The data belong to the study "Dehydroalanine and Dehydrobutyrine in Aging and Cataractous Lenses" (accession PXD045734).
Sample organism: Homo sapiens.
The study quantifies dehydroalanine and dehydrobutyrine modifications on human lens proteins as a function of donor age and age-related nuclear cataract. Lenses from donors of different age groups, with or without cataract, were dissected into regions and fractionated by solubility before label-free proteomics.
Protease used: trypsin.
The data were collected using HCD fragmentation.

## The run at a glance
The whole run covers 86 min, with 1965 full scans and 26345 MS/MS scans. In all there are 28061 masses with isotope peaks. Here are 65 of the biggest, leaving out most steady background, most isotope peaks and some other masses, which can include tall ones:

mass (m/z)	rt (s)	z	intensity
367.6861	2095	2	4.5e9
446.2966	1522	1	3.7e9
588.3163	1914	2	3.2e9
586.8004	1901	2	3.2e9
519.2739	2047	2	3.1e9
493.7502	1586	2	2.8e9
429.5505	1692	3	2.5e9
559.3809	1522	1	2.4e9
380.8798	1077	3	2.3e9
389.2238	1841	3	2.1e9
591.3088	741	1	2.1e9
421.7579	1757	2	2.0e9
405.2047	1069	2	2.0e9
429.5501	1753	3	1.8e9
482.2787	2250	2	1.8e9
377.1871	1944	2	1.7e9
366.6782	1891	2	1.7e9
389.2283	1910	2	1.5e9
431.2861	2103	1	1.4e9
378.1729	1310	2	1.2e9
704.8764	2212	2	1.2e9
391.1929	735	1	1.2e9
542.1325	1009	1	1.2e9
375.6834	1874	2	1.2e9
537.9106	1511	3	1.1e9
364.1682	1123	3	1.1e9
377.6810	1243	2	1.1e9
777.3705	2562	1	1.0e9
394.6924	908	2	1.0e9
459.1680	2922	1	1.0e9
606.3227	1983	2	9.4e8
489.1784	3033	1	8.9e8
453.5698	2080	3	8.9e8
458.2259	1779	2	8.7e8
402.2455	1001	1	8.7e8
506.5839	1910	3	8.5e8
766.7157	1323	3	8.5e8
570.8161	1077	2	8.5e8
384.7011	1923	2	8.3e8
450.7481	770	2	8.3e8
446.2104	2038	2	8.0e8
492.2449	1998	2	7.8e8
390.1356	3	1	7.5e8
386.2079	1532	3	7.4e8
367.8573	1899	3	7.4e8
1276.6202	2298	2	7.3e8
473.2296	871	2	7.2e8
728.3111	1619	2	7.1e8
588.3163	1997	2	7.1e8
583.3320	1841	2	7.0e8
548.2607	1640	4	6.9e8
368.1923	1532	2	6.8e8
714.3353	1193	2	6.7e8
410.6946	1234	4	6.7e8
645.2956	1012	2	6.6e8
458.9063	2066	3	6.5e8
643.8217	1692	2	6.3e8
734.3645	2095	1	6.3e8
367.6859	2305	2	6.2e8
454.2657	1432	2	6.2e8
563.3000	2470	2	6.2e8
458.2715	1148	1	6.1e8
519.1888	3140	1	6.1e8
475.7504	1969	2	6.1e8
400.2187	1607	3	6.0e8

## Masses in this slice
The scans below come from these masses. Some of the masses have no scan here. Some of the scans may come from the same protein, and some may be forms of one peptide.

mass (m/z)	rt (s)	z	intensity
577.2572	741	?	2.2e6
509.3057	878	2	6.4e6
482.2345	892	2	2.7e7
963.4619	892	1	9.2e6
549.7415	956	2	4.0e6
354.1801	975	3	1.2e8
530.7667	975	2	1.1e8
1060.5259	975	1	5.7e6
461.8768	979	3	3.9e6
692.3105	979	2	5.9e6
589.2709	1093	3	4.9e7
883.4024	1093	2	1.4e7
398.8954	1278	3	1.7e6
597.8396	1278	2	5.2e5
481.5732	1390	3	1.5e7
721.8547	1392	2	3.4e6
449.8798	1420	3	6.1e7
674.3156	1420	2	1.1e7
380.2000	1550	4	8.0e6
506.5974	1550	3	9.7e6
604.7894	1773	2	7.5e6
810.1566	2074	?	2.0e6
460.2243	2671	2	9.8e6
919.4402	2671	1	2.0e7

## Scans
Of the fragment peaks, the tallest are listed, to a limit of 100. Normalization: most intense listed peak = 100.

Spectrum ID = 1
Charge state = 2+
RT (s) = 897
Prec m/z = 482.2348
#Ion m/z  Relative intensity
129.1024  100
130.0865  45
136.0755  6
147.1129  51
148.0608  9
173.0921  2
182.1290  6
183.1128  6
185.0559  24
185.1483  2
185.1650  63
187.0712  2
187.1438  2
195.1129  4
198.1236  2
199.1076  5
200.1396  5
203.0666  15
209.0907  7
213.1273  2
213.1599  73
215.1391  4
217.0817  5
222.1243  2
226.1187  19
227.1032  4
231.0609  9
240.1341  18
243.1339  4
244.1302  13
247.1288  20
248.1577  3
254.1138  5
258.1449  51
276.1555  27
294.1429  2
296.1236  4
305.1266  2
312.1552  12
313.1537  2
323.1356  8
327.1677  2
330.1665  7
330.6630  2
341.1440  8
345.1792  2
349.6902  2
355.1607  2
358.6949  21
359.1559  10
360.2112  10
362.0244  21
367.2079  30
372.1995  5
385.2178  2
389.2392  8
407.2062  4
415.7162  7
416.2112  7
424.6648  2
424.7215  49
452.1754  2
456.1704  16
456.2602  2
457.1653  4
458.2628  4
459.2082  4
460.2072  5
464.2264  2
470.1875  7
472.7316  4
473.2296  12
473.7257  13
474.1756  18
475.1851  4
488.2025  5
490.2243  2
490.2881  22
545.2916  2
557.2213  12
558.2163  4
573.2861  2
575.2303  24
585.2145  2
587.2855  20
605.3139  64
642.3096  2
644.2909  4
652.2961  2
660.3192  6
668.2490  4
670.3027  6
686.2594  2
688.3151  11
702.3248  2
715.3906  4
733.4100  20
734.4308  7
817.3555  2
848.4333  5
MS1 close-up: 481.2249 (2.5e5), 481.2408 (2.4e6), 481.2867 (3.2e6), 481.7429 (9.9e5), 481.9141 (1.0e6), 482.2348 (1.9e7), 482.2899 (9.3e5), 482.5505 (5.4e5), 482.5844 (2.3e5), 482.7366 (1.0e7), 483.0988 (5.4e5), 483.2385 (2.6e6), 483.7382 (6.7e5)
Peaks accounted for:
129.1024: y1-H2O
130.0865: y1-NH3
147.1129: y1
187.1438: int TI-CO
203.0666: a2
215.1391: int TI
217.0817: int DT
231.0609: b2
243.1339: int IE
244.1302: int DK
258.1449: y2-H2O
276.1555: y2
312.1552: int DTI-H2O
327.1677: int KDT-H2O
330.1665: int DTI
341.1440: b3-H2O
345.1792: int KDT
358.6949: y6-NH3^2
359.1559: b3
367.2079: y6^2
389.2392: y3
415.7162: y7-H2O^2
416.2112: y7-NH3^2
424.7215: y7^2
456.1704: b4-H2O
458.2628: int KDTI
459.2082: int DTIE
460.2072: int DKDT
473.2296: parent-H2O^2
473.7257: parent-NH3^2
490.2881: y4
557.2213: b5-H2O
575.2303: b5
605.3139: y5
660.3192: a6
670.3027: b6-H2O
688.3151: b6
733.4100: y6
817.3555: b7
848.4333: y7
Putative IDs:
  DDKDTIEK (prob. 0.99)
From: Ras-related C3 botulinum toxin substrate 1 (RAC1, P63000) (or a close relative)

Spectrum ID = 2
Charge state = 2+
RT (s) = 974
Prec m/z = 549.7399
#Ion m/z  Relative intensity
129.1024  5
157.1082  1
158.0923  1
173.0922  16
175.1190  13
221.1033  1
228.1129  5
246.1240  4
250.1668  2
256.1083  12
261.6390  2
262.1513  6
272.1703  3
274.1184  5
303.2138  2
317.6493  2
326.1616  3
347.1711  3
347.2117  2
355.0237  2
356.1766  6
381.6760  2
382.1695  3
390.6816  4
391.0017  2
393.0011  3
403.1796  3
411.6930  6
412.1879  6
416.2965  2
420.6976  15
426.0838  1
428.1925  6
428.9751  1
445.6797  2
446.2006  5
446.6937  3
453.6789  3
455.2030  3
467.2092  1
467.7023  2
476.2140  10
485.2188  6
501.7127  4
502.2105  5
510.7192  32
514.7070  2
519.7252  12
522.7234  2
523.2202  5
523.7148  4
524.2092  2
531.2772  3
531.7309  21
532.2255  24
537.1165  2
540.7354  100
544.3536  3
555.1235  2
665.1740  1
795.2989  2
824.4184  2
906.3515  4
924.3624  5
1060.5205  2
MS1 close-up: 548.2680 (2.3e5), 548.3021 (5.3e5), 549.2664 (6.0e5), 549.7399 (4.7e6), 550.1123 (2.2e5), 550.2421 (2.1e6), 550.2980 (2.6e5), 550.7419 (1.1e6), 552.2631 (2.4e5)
Peaks accounted for: no ion series assigned
Putative IDs: unknown

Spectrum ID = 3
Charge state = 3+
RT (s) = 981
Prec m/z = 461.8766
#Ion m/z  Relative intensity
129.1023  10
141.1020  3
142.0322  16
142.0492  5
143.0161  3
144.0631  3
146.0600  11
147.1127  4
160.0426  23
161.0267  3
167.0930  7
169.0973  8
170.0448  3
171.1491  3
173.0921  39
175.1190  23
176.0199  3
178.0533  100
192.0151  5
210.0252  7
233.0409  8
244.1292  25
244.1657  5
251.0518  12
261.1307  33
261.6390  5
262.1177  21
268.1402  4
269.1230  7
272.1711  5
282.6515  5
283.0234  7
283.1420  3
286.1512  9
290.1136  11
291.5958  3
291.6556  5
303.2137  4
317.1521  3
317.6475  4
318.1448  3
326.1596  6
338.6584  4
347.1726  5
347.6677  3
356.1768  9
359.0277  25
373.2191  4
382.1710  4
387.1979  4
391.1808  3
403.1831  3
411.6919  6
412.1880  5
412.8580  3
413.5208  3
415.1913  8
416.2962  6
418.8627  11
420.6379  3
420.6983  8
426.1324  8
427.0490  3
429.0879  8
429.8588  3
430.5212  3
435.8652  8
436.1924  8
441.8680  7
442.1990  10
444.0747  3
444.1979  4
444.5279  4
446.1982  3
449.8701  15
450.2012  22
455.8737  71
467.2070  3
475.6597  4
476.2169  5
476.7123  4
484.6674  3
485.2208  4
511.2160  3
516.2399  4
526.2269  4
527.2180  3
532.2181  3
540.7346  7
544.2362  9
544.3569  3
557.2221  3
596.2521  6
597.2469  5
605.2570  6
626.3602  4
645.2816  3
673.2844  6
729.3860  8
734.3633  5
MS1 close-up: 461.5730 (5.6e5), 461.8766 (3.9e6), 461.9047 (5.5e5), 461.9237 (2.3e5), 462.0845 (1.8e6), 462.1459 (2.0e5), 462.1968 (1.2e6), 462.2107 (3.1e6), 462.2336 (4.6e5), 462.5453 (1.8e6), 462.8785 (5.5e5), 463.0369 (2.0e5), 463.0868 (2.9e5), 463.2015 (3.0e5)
Peaks accounted for:
175.1190: y1
268.1402: b2-H2O
269.1230: b2-NH3
286.1512: b2
303.2137: y2
347.1726: y5-H2O^2
347.6677: y5-NH3^2
356.1768: y5^2
387.1979: a3
411.6919: y6-H2O^2
412.1880: y6-NH3^2
415.1913: b3
416.2962: y3
418.8627: y9^3
420.6379: b6^2
420.6983: y6^2
455.8737: parent-H2O^3
475.6597: b7-H2O^2
476.2169: y7-H2O^2
484.6674: b7^2
485.2208: y7^2
516.2399: a4
526.2269: b4-H2O
540.7346: y8-H2O^2
544.2362: b4
544.3569: y4
596.2521: b9-H2O^2
605.2570: b9^2
645.2816: a5
673.2844: b5
Putative IDs:
  EREEEEQLKR + a calcium ion in place of two protons (+37.947 Da) (site open) (prob. 0.90)
From: Gap junction alpha-3 protein (GJA3, Q9Y6H8)

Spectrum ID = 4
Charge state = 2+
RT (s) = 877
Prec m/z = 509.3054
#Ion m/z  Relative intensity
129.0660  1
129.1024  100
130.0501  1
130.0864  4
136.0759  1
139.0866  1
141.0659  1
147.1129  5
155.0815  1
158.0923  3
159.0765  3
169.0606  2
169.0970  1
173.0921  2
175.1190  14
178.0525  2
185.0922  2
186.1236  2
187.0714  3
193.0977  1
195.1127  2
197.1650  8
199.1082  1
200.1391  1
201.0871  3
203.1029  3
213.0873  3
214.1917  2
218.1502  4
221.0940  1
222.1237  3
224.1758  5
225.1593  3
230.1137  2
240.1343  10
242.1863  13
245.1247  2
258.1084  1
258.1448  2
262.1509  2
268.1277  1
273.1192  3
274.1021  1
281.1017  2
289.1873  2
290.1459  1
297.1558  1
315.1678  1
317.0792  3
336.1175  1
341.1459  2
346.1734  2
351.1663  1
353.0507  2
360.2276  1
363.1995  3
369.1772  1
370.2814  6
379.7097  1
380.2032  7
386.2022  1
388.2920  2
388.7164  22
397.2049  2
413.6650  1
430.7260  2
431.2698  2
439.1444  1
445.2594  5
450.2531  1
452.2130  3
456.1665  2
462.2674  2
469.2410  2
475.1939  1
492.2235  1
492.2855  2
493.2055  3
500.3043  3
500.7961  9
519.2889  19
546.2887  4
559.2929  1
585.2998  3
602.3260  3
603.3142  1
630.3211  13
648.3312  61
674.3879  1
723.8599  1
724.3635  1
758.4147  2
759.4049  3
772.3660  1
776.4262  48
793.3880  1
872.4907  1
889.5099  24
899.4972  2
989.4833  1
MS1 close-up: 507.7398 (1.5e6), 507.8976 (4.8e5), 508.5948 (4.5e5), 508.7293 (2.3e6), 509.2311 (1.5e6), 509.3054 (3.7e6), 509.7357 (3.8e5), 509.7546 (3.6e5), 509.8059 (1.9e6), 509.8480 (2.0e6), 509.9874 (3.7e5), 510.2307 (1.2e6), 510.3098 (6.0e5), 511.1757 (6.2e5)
Peaks accounted for:
158.0923: y1-NH3
159.0765: int Q(deam)G-CO
175.1190: y1
187.0714: int Q(deam)G
214.1917: a2
224.1758: b2-H2O
225.1593: b2-NH3
242.1863: b2
245.1247: y2-NH3
258.1448: int KQ(deam)
262.1509: y2
315.1678: int KQ(deam)G
346.1734: y3-NH3
363.1995: y3
370.2814: b3
379.7097: y7-H2O^2
380.2032: y7-NH3^2
388.7164: y7^2
445.2594: y8^2
462.2674: y4
500.3043: parent-H2O^2
500.7961: parent-NH3^2
519.2889: y5
630.3211: y6-H2O
648.3312: y6
758.4147: y7-H2O
759.4049: y7-NH3
776.4262: y7
872.4907: y8-NH3
889.5099: y8
Putative IDs:
  KLKQ(deam)GVTSR (prob. 0.99)
From: Gap junction alpha-3 protein (GJA3, Q9Y6H8)

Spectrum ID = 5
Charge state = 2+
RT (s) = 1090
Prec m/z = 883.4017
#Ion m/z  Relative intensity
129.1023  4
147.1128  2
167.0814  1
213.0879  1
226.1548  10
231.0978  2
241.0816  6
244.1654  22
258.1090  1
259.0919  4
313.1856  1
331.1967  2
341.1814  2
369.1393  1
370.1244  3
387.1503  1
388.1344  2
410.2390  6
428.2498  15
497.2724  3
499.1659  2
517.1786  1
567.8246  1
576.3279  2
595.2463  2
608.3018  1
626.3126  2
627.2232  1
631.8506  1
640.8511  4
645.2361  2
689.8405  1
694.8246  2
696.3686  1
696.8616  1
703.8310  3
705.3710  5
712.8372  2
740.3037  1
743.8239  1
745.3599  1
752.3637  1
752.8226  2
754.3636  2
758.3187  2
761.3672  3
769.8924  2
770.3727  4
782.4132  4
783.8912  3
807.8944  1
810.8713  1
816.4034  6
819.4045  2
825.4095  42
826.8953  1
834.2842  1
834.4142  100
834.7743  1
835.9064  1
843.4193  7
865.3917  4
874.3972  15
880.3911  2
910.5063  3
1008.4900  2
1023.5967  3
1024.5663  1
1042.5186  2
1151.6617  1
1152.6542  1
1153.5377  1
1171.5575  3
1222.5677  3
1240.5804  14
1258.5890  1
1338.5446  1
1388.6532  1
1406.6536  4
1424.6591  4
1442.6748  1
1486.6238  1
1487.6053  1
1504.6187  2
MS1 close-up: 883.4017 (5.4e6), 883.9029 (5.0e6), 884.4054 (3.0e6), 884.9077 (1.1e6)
Peaks accounted for:
129.1023: y1-H2O
147.1128: y1
226.1548: y2-H2O
231.0978: a2
241.0816: b2-H2O
244.1654: y2
258.1090: int EQ
259.0919: b2
313.1856: y3-H2O
331.1967: y3
369.1393: int EEQ-H2O
370.1244: b3-H2O
387.1503: int EEQ
388.1344: b3
410.2390: y4-H2O
428.2498: y4
497.2724: y5-H3PO4
499.1659: b4-H2O
517.1786: b4
576.3279: y10-H3PO4^2
595.2463: y5
626.3126: y6-H3PO4
627.2232: b5-H2O
640.8511: y11-H3PO4^2
645.2361: b5
689.8405: y11^2
705.3710: y12-H3PO4^2
712.8372: b12-H3PO4^2
740.3037: b6-H2O
745.3599: y12-H2O^2
752.8226: b12-H2O^2
754.3636: y12^2
758.3187: b6
761.3672: b13-H3PO4^2
769.8924: y13-H3PO4^2
782.4132: y7-H3PO4
834.4142: parent-H3PO4^2
874.3972: parent-H2O^2
880.3911: y7
910.5063: y8-H3PO4
1008.4900: y8
1023.5967: y9-H3PO4
1042.5186: b8
1151.6617: y10-H3PO4
1153.5377: b9-H2O
1171.5575: b9
1240.5804: b10-H3PO4
1338.5446: b10
1424.6591: b12-H3PO4
1504.6187: b12-H2O
Putative IDs:
  EEEEQLKRES(ph)PSPK (prob. 0.95)
From: Gap junction alpha-3 protein (GJA3, Q9Y6H8)

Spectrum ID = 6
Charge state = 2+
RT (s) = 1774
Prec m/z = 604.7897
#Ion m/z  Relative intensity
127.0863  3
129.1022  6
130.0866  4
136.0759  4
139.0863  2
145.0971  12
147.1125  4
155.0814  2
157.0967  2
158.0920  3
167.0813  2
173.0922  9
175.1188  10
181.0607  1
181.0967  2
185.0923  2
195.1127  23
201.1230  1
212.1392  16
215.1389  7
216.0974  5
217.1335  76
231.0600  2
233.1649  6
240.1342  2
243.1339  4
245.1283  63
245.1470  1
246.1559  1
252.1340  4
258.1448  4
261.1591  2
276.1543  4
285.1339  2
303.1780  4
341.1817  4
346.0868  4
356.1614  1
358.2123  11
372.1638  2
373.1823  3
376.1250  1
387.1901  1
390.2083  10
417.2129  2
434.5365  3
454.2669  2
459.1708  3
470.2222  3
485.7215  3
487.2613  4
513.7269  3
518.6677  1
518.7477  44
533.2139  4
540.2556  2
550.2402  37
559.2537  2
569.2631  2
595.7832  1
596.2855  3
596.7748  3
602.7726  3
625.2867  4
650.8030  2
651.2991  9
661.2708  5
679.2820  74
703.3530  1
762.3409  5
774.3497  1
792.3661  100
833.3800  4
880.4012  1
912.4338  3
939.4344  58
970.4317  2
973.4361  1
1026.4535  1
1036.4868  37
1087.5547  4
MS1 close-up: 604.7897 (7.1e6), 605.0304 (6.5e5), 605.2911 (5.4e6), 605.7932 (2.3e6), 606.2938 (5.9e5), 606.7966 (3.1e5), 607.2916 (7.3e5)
Peaks accounted for:
145.0971: a2
155.0814: b2-H2O
158.0920: y1-NH3
173.0922: b2
175.1188: y1
215.1389: int IE-CO
216.0974: int SGA
217.1335: int PF-CO
233.1649: int FI-CO
243.1339: int IE
245.1283: int PF
246.1559: y2
252.1340: b3-H2O
261.1591: int FI
303.1780: y3
358.2123: int PFI
373.1823: y4-NH3
376.1250: int C(cam)SGA
390.2083: y4
417.2129: b4
470.2222: y8^2
518.7477: y9^2
533.2139: y5-NH3
550.2402: y5
595.7832: parent-H2O^2
661.2708: y6-H2O
679.2820: y6
774.3497: y7-H2O
792.3661: y7
939.4344: y8
1036.4868: y9
Putative IDs:
  ATPFIEC(cam)SGAR (prob. 0.99)
From: Collagen alpha-6(IV) chain (COL4A6, Q14031)

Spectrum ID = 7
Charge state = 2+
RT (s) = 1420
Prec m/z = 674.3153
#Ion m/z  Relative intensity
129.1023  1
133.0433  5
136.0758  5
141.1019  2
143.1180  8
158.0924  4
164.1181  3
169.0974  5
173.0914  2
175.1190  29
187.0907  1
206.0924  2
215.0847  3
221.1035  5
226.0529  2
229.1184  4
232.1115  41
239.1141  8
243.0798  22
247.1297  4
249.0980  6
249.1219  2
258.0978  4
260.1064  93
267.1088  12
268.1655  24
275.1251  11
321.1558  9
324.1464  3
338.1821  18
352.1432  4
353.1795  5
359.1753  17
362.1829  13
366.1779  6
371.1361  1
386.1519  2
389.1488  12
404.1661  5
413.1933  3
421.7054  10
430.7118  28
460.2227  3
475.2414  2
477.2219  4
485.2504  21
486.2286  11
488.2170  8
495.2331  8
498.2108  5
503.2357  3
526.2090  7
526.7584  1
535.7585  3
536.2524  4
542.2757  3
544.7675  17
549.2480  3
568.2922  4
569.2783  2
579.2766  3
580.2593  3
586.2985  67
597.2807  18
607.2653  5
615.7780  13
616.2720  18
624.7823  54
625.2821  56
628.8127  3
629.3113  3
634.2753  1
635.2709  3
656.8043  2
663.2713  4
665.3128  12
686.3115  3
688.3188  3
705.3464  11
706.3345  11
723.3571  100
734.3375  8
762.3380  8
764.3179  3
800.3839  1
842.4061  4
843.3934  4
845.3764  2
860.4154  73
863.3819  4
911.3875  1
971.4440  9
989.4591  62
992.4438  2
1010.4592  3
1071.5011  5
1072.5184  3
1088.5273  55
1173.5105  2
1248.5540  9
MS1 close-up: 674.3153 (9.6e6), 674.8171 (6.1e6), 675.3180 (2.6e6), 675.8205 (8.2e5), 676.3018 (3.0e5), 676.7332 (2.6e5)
Peaks accounted for:
133.0433: imm. C(cam)
136.0758: imm. Y
158.0924: y1-NH3
175.1190: y1
221.1035: int HT-H2O
229.1184: int VE
232.1115: a2
239.1141: int HT
247.1297: int HH-CO
249.0980: int EH-H2O
249.1219: int TF
260.1064: b2
267.1088: int EH
275.1251: int HH
321.1558: y2-NH3
338.1821: y2
353.1795: y5-H2O^2
359.1753: b3
362.1829: y5^2
366.1779: int VEH
371.1361: int C(cam)VE-H2O
389.1488: int C(cam)VE
404.1661: int EHH
421.7054: y6-H2O^2
430.7118: y6^2
460.2227: a4
485.2504: y3
486.2286: y7-H2O^2
488.2170: b4
495.2331: y7^2
503.2357: int VEHH
526.2090: int C(cam)VEH
535.7585: y8-H2O^2
536.2524: y8-NH3^2
544.7675: y8^2
549.2480: int HTFY
568.2922: y4-H2O
586.2985: y4
597.2807: a5
607.2653: b5-H2O
615.7780: y9-H2O^2
616.2720: y9-NH3^2
624.7823: y9^2
625.2821: b5
665.3128: parent-H2O^2
705.3464: y5-H2O
706.3345: y5-NH3
723.3571: y5
734.3375: a6
762.3380: b6
842.4061: y6-H2O
843.3934: y6-NH3
845.3764: b7-H2O
860.4154: y6
863.3819: b7
971.4440: y7-H2O
989.4591: y7
992.4438: b8-H2O
1010.4592: b8
1071.5011: y8-NH3
1088.5273: y8
1173.5105: b9
1248.5540: y9
Putative IDs:
  VC(cam)VEHHTFYR (prob. 0.99)
From: Band 4.1-like protein 2 (EPB41L2, O43491)

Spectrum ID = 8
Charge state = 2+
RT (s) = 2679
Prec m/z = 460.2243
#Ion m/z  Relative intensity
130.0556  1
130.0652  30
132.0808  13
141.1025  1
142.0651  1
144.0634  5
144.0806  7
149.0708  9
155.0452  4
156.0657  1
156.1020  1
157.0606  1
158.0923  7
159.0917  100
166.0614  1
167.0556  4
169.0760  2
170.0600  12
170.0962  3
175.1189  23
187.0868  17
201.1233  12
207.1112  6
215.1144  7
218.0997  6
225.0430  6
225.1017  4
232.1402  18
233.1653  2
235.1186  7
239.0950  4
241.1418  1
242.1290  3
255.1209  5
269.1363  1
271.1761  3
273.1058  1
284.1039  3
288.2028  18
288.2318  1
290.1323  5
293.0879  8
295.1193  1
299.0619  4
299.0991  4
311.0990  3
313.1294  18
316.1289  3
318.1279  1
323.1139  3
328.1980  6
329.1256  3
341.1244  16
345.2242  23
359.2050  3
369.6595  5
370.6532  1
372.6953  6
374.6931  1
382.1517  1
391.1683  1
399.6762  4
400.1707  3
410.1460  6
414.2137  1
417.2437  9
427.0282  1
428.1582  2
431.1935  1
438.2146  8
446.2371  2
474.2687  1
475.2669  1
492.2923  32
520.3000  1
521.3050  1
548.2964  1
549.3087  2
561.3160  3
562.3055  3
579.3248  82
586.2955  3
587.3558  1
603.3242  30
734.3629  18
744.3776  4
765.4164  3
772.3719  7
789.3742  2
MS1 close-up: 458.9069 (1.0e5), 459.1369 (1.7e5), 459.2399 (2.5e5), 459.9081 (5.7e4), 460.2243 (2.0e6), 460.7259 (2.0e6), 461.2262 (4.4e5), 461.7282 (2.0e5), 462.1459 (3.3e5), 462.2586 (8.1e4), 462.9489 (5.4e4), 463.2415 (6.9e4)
Peaks accounted for:
155.0452: b2
158.0923: y1-NH3
159.0917: imm. W
175.1189: y1
215.1144: y2-NH3
232.1402: y2
284.1039: int D(-h2o)W
313.1294: a3
323.1139: b3-H2O
328.1980: y3-NH3
341.1244: b3
345.2242: y3
374.6931: y6-NH3^2
410.1460: b4-H2O
428.1582: b4
475.2669: y4-NH3
492.2923: y4
561.3160: y5-H2O
579.3248: y5
Putative IDs:
  GD(-h2o)WSFLGR (prob. 0.90)
From: Gap junction alpha-3 protein (GJA3, Q9Y6H8)

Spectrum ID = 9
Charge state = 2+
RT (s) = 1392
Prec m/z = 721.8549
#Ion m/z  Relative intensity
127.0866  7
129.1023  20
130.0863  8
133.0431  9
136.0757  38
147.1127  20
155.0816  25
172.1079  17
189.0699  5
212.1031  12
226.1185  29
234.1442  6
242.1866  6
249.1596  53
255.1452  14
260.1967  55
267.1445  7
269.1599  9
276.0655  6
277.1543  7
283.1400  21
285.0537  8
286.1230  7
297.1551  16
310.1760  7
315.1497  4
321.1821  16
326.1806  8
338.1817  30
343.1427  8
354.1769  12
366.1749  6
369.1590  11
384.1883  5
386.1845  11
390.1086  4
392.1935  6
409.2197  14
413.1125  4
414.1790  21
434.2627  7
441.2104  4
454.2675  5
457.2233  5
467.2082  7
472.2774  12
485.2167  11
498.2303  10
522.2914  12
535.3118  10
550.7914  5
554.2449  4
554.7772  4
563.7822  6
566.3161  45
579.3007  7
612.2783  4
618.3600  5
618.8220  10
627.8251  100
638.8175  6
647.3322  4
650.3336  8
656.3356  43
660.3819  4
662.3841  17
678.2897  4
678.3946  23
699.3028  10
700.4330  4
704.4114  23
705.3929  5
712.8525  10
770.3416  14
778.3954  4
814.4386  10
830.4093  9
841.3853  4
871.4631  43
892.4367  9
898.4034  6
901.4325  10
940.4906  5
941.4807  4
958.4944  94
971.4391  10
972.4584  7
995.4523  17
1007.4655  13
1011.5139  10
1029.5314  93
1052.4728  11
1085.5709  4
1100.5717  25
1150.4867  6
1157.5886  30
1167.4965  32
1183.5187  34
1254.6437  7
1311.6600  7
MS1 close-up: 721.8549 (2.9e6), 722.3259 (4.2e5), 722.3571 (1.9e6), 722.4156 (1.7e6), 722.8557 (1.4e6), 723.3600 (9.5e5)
Peaks accounted for:
127.0866: int GP-CO
129.1023: y1-H2O
130.0863: y1-NH3
147.1127: y1
155.0816: int GP
189.0699: b2
212.1031: int GPG
226.1185: int PGA
242.1866: y2-H2O
260.1967: y2
283.1400: int GPGA
286.1230: b3
297.1551: int PGAA
315.1497: a4
343.1427: b4
384.1883: int PGAAS
386.1845: a5
414.1790: b5
441.2104: int PGAASG
454.2675: y4-H2O
457.2233: a6
467.2082: b6-H2O
472.2774: y4
485.2167: b6
498.2303: int ERPN(deam)
550.7914: y11^2
554.2449: b7-H2O
579.3007: y12^2
618.8220: y13-H2O^2
627.8251: y13^2
647.3322: y14-H2O^2
656.3356: y14^2
712.8525: parent-H2O^2
814.4386: y7
871.4631: y8
940.4906: y9-H2O
941.4807: y9-NH3
958.4944: y9
971.4391: b11
1011.5139: y10-H2O
1029.5314: y10
1100.5717: y11
1157.5886: y12
1183.5187: b13
1254.6437: y13
1311.6600: y14
Putative IDs:
  MGPGAASGGERPN(deam)LK (prob. 0.99)
From: Ras-related protein Rab-1B (RAB1B, Q9H0U4) (or a close relative)

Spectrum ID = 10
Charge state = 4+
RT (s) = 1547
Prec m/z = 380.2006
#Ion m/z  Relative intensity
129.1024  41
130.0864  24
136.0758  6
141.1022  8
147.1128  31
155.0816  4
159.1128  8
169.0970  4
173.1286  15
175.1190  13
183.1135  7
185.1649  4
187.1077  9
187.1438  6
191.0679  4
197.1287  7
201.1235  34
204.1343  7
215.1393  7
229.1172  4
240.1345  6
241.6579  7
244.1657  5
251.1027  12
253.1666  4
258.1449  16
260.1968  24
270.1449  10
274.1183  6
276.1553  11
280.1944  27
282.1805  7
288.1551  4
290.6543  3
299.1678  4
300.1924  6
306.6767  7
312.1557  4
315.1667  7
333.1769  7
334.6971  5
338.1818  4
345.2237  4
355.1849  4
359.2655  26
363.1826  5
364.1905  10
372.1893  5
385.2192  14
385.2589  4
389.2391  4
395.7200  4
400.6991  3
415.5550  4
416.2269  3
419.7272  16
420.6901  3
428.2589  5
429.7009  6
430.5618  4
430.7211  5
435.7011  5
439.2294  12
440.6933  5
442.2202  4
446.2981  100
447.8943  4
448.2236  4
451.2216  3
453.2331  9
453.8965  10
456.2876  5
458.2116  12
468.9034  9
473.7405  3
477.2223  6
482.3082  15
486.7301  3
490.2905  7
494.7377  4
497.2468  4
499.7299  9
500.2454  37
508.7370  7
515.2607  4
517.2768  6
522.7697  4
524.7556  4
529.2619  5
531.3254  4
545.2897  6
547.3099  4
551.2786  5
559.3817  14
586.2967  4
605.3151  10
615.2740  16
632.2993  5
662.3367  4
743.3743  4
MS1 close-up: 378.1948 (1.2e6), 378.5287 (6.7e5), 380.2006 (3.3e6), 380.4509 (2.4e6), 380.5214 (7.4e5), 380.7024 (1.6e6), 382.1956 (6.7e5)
Peaks accounted for:
129.1024: y1-H2O
130.0864: y1-NH3
147.1128: y1
201.1235: a2
229.1172: b2
258.1449: y2-H2O
276.1553: y2
389.2391: y3
395.7200: y6^2
430.5618: y10^3
453.2331: y7^2
468.9034: y11^3
490.2905: y4
605.3151: y5
Putative IDs:
  LDLRDDK(cam)DTIEK (prob. 0.45)
  LDLRDDKD(cam)TIEK (prob. 0.10)
  (cam)-LDLRDDKDTIEK (prob. 0.05)
  LDLRDD(cam)KDTIEK (prob. 0.05)
  none of these (prob. 0.35)
From: Ras-related C3 botulinum toxin substrate 1 (RAC1, P63000) (or a close relative), if the peptide is right

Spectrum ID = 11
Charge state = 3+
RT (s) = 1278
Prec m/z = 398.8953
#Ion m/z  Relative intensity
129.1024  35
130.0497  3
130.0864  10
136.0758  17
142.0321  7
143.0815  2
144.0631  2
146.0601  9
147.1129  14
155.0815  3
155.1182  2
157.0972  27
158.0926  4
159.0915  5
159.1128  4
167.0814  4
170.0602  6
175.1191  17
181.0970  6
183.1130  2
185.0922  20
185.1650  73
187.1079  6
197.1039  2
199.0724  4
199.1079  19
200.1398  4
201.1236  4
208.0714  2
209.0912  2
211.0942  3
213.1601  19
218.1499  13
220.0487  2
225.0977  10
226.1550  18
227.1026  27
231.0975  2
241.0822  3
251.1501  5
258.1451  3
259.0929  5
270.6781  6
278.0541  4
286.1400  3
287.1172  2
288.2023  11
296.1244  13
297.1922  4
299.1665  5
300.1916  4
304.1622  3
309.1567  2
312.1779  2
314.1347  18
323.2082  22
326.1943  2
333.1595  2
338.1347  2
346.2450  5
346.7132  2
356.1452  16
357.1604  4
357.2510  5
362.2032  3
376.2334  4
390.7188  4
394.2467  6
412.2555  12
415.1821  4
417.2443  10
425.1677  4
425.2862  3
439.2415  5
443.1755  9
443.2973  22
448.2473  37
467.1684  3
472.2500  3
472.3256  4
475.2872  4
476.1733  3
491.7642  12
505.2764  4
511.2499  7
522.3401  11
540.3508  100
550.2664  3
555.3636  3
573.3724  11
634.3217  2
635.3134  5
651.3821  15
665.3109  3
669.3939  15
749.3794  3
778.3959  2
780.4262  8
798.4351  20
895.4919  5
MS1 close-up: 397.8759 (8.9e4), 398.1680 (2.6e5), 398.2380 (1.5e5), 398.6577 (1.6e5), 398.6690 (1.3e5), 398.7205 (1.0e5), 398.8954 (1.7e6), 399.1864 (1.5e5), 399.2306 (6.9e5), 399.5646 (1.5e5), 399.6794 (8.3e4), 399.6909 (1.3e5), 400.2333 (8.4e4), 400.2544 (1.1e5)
Peaks accounted for:
129.1024: y1-H2O
130.0864: y1-NH3
147.1129: y1
157.0972: int SP-CO
159.1128: int VS-CO
167.0814: int SP-H2O
185.0922: int SP
185.1650: a2
187.1079: int VS
199.1079: int PE-CO
200.1398: y2-H2O
201.1236: y2-NH3
209.0912: int PE-H2O
213.1601: b2
218.1499: y2
226.1550: int PK
227.1026: int PE
231.0975: int EQ(deam)-CO
241.0822: int EQ(deam)-H2O
259.0929: int EQ(deam)
270.6781: y5^2
296.1244: int SPE-H2O
297.1922: int PKA
299.1665: y8^3
300.1916: b3
314.1347: int SPE
323.2082: int PPK
338.1347: int PEQ(deam)-H2O
346.2450: y3
356.1452: int PEQ(deam)
390.7188: y7-H2O^2
394.2467: int PPKA
425.2862: y4-H2O
439.2415: y8-H2O^2
443.1755: int SPEQ(deam)
443.2973: y4
448.2473: y8^2
491.7642: y9^2
540.3508: y5
669.3939: y6
780.4262: y7-H2O
798.4351: y7
895.4919: y8
Putative IDs:
  LVSPEQ(deam)PPKAK (prob. 0.99)
From: Band 4.1-like protein 2 (EPB41L2, O43491)

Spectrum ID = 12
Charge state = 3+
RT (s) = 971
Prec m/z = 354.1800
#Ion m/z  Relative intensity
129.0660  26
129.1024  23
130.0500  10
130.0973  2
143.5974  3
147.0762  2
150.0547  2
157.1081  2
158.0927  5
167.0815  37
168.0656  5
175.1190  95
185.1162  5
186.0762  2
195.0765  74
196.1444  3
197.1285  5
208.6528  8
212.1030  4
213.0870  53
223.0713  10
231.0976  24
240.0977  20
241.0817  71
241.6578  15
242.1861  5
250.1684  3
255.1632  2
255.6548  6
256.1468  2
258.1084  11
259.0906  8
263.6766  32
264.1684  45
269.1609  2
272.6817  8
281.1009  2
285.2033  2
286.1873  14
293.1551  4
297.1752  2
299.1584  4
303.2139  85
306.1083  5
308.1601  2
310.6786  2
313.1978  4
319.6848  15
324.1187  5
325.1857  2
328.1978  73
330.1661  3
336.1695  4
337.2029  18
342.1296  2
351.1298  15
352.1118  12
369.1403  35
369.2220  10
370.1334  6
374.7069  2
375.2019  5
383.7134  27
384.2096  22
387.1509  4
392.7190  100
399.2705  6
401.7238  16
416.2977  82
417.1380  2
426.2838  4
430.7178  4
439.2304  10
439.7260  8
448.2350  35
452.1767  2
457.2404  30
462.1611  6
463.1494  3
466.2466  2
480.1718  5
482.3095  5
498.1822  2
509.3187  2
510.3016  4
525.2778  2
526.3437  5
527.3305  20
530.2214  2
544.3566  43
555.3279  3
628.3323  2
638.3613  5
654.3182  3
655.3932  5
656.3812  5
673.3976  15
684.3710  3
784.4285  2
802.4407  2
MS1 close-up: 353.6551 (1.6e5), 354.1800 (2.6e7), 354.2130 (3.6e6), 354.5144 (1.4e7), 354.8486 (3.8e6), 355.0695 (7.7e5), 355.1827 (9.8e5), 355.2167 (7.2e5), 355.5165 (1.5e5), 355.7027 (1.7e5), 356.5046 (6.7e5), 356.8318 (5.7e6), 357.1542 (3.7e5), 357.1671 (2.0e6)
Against scan 3, this peptide measures about 323.09 Da lighter. Recurring here: scan 3's y1, y2, y3 and y4.
Peaks accounted for:
143.5974: y2-NH3^2
157.1081: y1-H2O
158.0927: y1-NH3
175.1190: y1
208.6528: y3^2
231.0976: a2
240.0977: int EQ-H2O
241.0817: b2-H2O
242.1861: int LK
258.1084: int EQ
259.0906: b2
264.1684: y4-NH3^2
272.6817: y4^2
285.2033: y2-H2O
286.1873: y2-NH3
303.2139: y2
328.1978: y5-H2O^2
337.2029: y5^2
369.1403: int EEQ-H2O
387.1509: int EEQ
392.7190: y6-H2O^2
399.2705: y3-NH3
401.7238: y6^2
416.2977: y3
457.2404: y7-H2O^2
466.2466: y7^2
526.3437: y4-H2O
527.3305: y4-NH3
544.3566: y4
655.3932: y5-H2O
673.3976: y5
784.4285: y6-H2O
802.4407: y6
Putative IDs:
  EEEEQLKR (prob. 0.99)
From: Gap junction alpha-3 protein (GJA3, Q9Y6H8)

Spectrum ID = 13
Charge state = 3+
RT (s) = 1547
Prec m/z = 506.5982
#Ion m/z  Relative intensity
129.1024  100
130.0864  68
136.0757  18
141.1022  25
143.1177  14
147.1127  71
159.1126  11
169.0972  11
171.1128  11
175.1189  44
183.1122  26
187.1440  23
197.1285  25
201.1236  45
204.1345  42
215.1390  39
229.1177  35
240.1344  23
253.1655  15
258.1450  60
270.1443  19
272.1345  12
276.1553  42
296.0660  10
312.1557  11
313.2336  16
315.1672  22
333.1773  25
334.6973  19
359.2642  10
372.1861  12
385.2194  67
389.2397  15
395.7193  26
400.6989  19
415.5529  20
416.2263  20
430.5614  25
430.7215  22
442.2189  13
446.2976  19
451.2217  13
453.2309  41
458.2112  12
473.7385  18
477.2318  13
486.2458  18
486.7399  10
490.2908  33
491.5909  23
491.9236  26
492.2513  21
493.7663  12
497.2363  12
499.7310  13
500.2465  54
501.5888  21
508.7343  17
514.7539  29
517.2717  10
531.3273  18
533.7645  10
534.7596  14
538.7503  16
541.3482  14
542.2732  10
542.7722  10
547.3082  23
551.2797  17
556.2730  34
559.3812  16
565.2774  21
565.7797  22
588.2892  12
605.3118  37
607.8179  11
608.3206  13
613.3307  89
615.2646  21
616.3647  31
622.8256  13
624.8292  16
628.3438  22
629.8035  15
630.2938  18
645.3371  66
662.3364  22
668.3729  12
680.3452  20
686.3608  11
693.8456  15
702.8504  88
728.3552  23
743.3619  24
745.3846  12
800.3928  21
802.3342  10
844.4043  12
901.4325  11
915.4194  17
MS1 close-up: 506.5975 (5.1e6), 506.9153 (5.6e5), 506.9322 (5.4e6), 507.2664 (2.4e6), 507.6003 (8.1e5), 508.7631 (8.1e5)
Relative to scan 1, this peptide measures about 554.32 Da heavier. Shared peaks include scan 1's y1, y2, y3, y4 and y5.
Peaks accounted for:
129.1024: y1-H2O
130.0864: y1-NH3
147.1127: y1
201.1236: a2
229.1177: b2
258.1450: y2-H2O
276.1553: y2
385.2194: int DLR
389.2397: y3
395.7193: y6^2
430.5614: y10^3
453.2309: y7^2
490.2908: y4
500.2465: int DLRD
514.7539: b8^2
556.2730: b9-H2O^2
565.2774: b9^2
565.7797: b9^2+i
588.2892: y5-NH3
605.3118: y5
613.3307: b5
645.3371: y10^2
693.8456: y11-H2O^2
702.8504: y11^2
728.3552: b6
Putative IDs:
  LDLRDDK(cam)DTIEK (prob. 0.65)
  LDLRDDKD(cam)TIEK (prob. 0.05)
  none of these (prob. 0.30)
From: Ras-related C3 botulinum toxin substrate 1 (RAC1, P63000) (or a close relative), if the peptide is right

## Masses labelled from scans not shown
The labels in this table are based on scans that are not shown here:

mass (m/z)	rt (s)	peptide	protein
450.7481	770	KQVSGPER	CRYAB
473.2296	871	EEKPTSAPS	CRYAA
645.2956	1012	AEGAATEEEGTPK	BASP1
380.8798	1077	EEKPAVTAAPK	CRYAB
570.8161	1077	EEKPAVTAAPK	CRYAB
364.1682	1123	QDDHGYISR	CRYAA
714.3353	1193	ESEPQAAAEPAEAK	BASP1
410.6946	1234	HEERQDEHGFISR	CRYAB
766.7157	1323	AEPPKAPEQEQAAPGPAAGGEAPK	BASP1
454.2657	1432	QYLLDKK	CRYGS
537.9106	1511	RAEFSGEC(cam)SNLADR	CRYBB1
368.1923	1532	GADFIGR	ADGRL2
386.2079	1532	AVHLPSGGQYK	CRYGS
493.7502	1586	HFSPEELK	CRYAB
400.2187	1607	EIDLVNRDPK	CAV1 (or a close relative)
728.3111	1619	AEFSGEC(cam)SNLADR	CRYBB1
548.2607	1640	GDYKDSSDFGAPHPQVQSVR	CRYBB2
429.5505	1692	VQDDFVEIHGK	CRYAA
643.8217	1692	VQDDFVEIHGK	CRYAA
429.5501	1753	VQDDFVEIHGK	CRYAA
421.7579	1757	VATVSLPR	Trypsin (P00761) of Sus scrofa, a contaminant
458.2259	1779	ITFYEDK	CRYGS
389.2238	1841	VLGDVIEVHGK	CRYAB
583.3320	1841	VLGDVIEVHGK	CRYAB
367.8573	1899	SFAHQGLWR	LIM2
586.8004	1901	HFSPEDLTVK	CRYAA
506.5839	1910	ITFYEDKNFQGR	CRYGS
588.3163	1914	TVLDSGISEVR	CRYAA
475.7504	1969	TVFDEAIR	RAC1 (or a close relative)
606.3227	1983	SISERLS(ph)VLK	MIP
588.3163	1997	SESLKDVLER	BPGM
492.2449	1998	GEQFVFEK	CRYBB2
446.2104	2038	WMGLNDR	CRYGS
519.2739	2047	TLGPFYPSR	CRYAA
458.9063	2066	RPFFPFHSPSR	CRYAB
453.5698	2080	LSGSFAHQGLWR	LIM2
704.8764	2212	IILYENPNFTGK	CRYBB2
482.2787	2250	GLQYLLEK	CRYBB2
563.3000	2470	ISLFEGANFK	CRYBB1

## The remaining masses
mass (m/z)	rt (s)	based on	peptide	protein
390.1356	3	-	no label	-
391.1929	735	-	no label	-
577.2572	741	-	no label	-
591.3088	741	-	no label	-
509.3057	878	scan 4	KLKQ(deam)GVTSR	GJA3
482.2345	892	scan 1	DDKDTIEK	RAC1 (or a close relative)
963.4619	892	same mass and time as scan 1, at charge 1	DDKDTIEK	RAC1 (or a close relative)
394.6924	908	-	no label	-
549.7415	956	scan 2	no label	-
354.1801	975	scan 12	EEEEQLKR	GJA3
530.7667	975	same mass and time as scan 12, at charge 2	EEEEQLKR	GJA3
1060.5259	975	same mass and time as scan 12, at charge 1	EEEEQLKR	GJA3
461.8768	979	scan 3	EREEEEQLKR with a calcium ion in place of two protons (+37.947 Da) (unlocalised)	GJA3
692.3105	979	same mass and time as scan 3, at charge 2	EREEEEQLKR with a calcium ion in place of two protons (+37.947 Da); the site is not settled	GJA3
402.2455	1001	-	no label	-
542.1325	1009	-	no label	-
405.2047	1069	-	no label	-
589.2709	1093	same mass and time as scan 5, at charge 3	EEEEQLKRES(ph)PSPK	GJA3
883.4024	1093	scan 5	EEEEQLKRES(ph)PSPK	GJA3
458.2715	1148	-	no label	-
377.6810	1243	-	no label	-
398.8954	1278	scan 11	LVSPEQ(deam)PPKAK	EPB41L2
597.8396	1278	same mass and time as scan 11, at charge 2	LVSPEQ(deam)PPKAK	EPB41L2
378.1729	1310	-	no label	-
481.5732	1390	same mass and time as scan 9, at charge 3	MGPGAASGGERPN(deam)LK	RAB1B (or a close relative)
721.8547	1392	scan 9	MGPGAASGGERPN(deam)LK	RAB1B (or a close relative)
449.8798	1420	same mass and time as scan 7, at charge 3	VC(cam)VEHHTFYR	EPB41L2
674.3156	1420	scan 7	VC(cam)VEHHTFYR	EPB41L2
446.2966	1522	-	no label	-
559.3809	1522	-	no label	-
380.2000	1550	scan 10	LDLRDDK(cam)DTIEK (only a guess)	RAC1 (or a close relative), if the peptide is right
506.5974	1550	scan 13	LDLRDDK(cam)DTIEK (uncertain)	RAC1 (or a close relative), if the peptide is right
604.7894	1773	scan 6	ATPFIEC(cam)SGAR	COL4A6
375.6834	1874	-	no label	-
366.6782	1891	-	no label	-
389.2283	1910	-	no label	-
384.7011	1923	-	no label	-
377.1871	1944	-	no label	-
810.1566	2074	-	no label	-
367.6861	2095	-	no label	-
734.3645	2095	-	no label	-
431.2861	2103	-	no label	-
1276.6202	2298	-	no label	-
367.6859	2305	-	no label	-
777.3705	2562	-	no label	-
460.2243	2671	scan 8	GD(-h2o)WSFLGR	GJA3
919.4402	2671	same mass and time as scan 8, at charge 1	GD(-h2o)WSFLGR	GJA3
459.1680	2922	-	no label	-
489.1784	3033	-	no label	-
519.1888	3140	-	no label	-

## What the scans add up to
- Scans 3, 4, 5, 8 and 12: 5 peptides of Gap junction alpha-3 protein (GJA3, Q9Y6H8). These scans cover residues 2-9, 108-123 and 229-237 of its 435 residues.
- Scans 7 and 11: 2 peptides of Band 4.1-like protein 2 (EPB41L2, O43491). These scans cover residues 487-507 of its 1005 residues.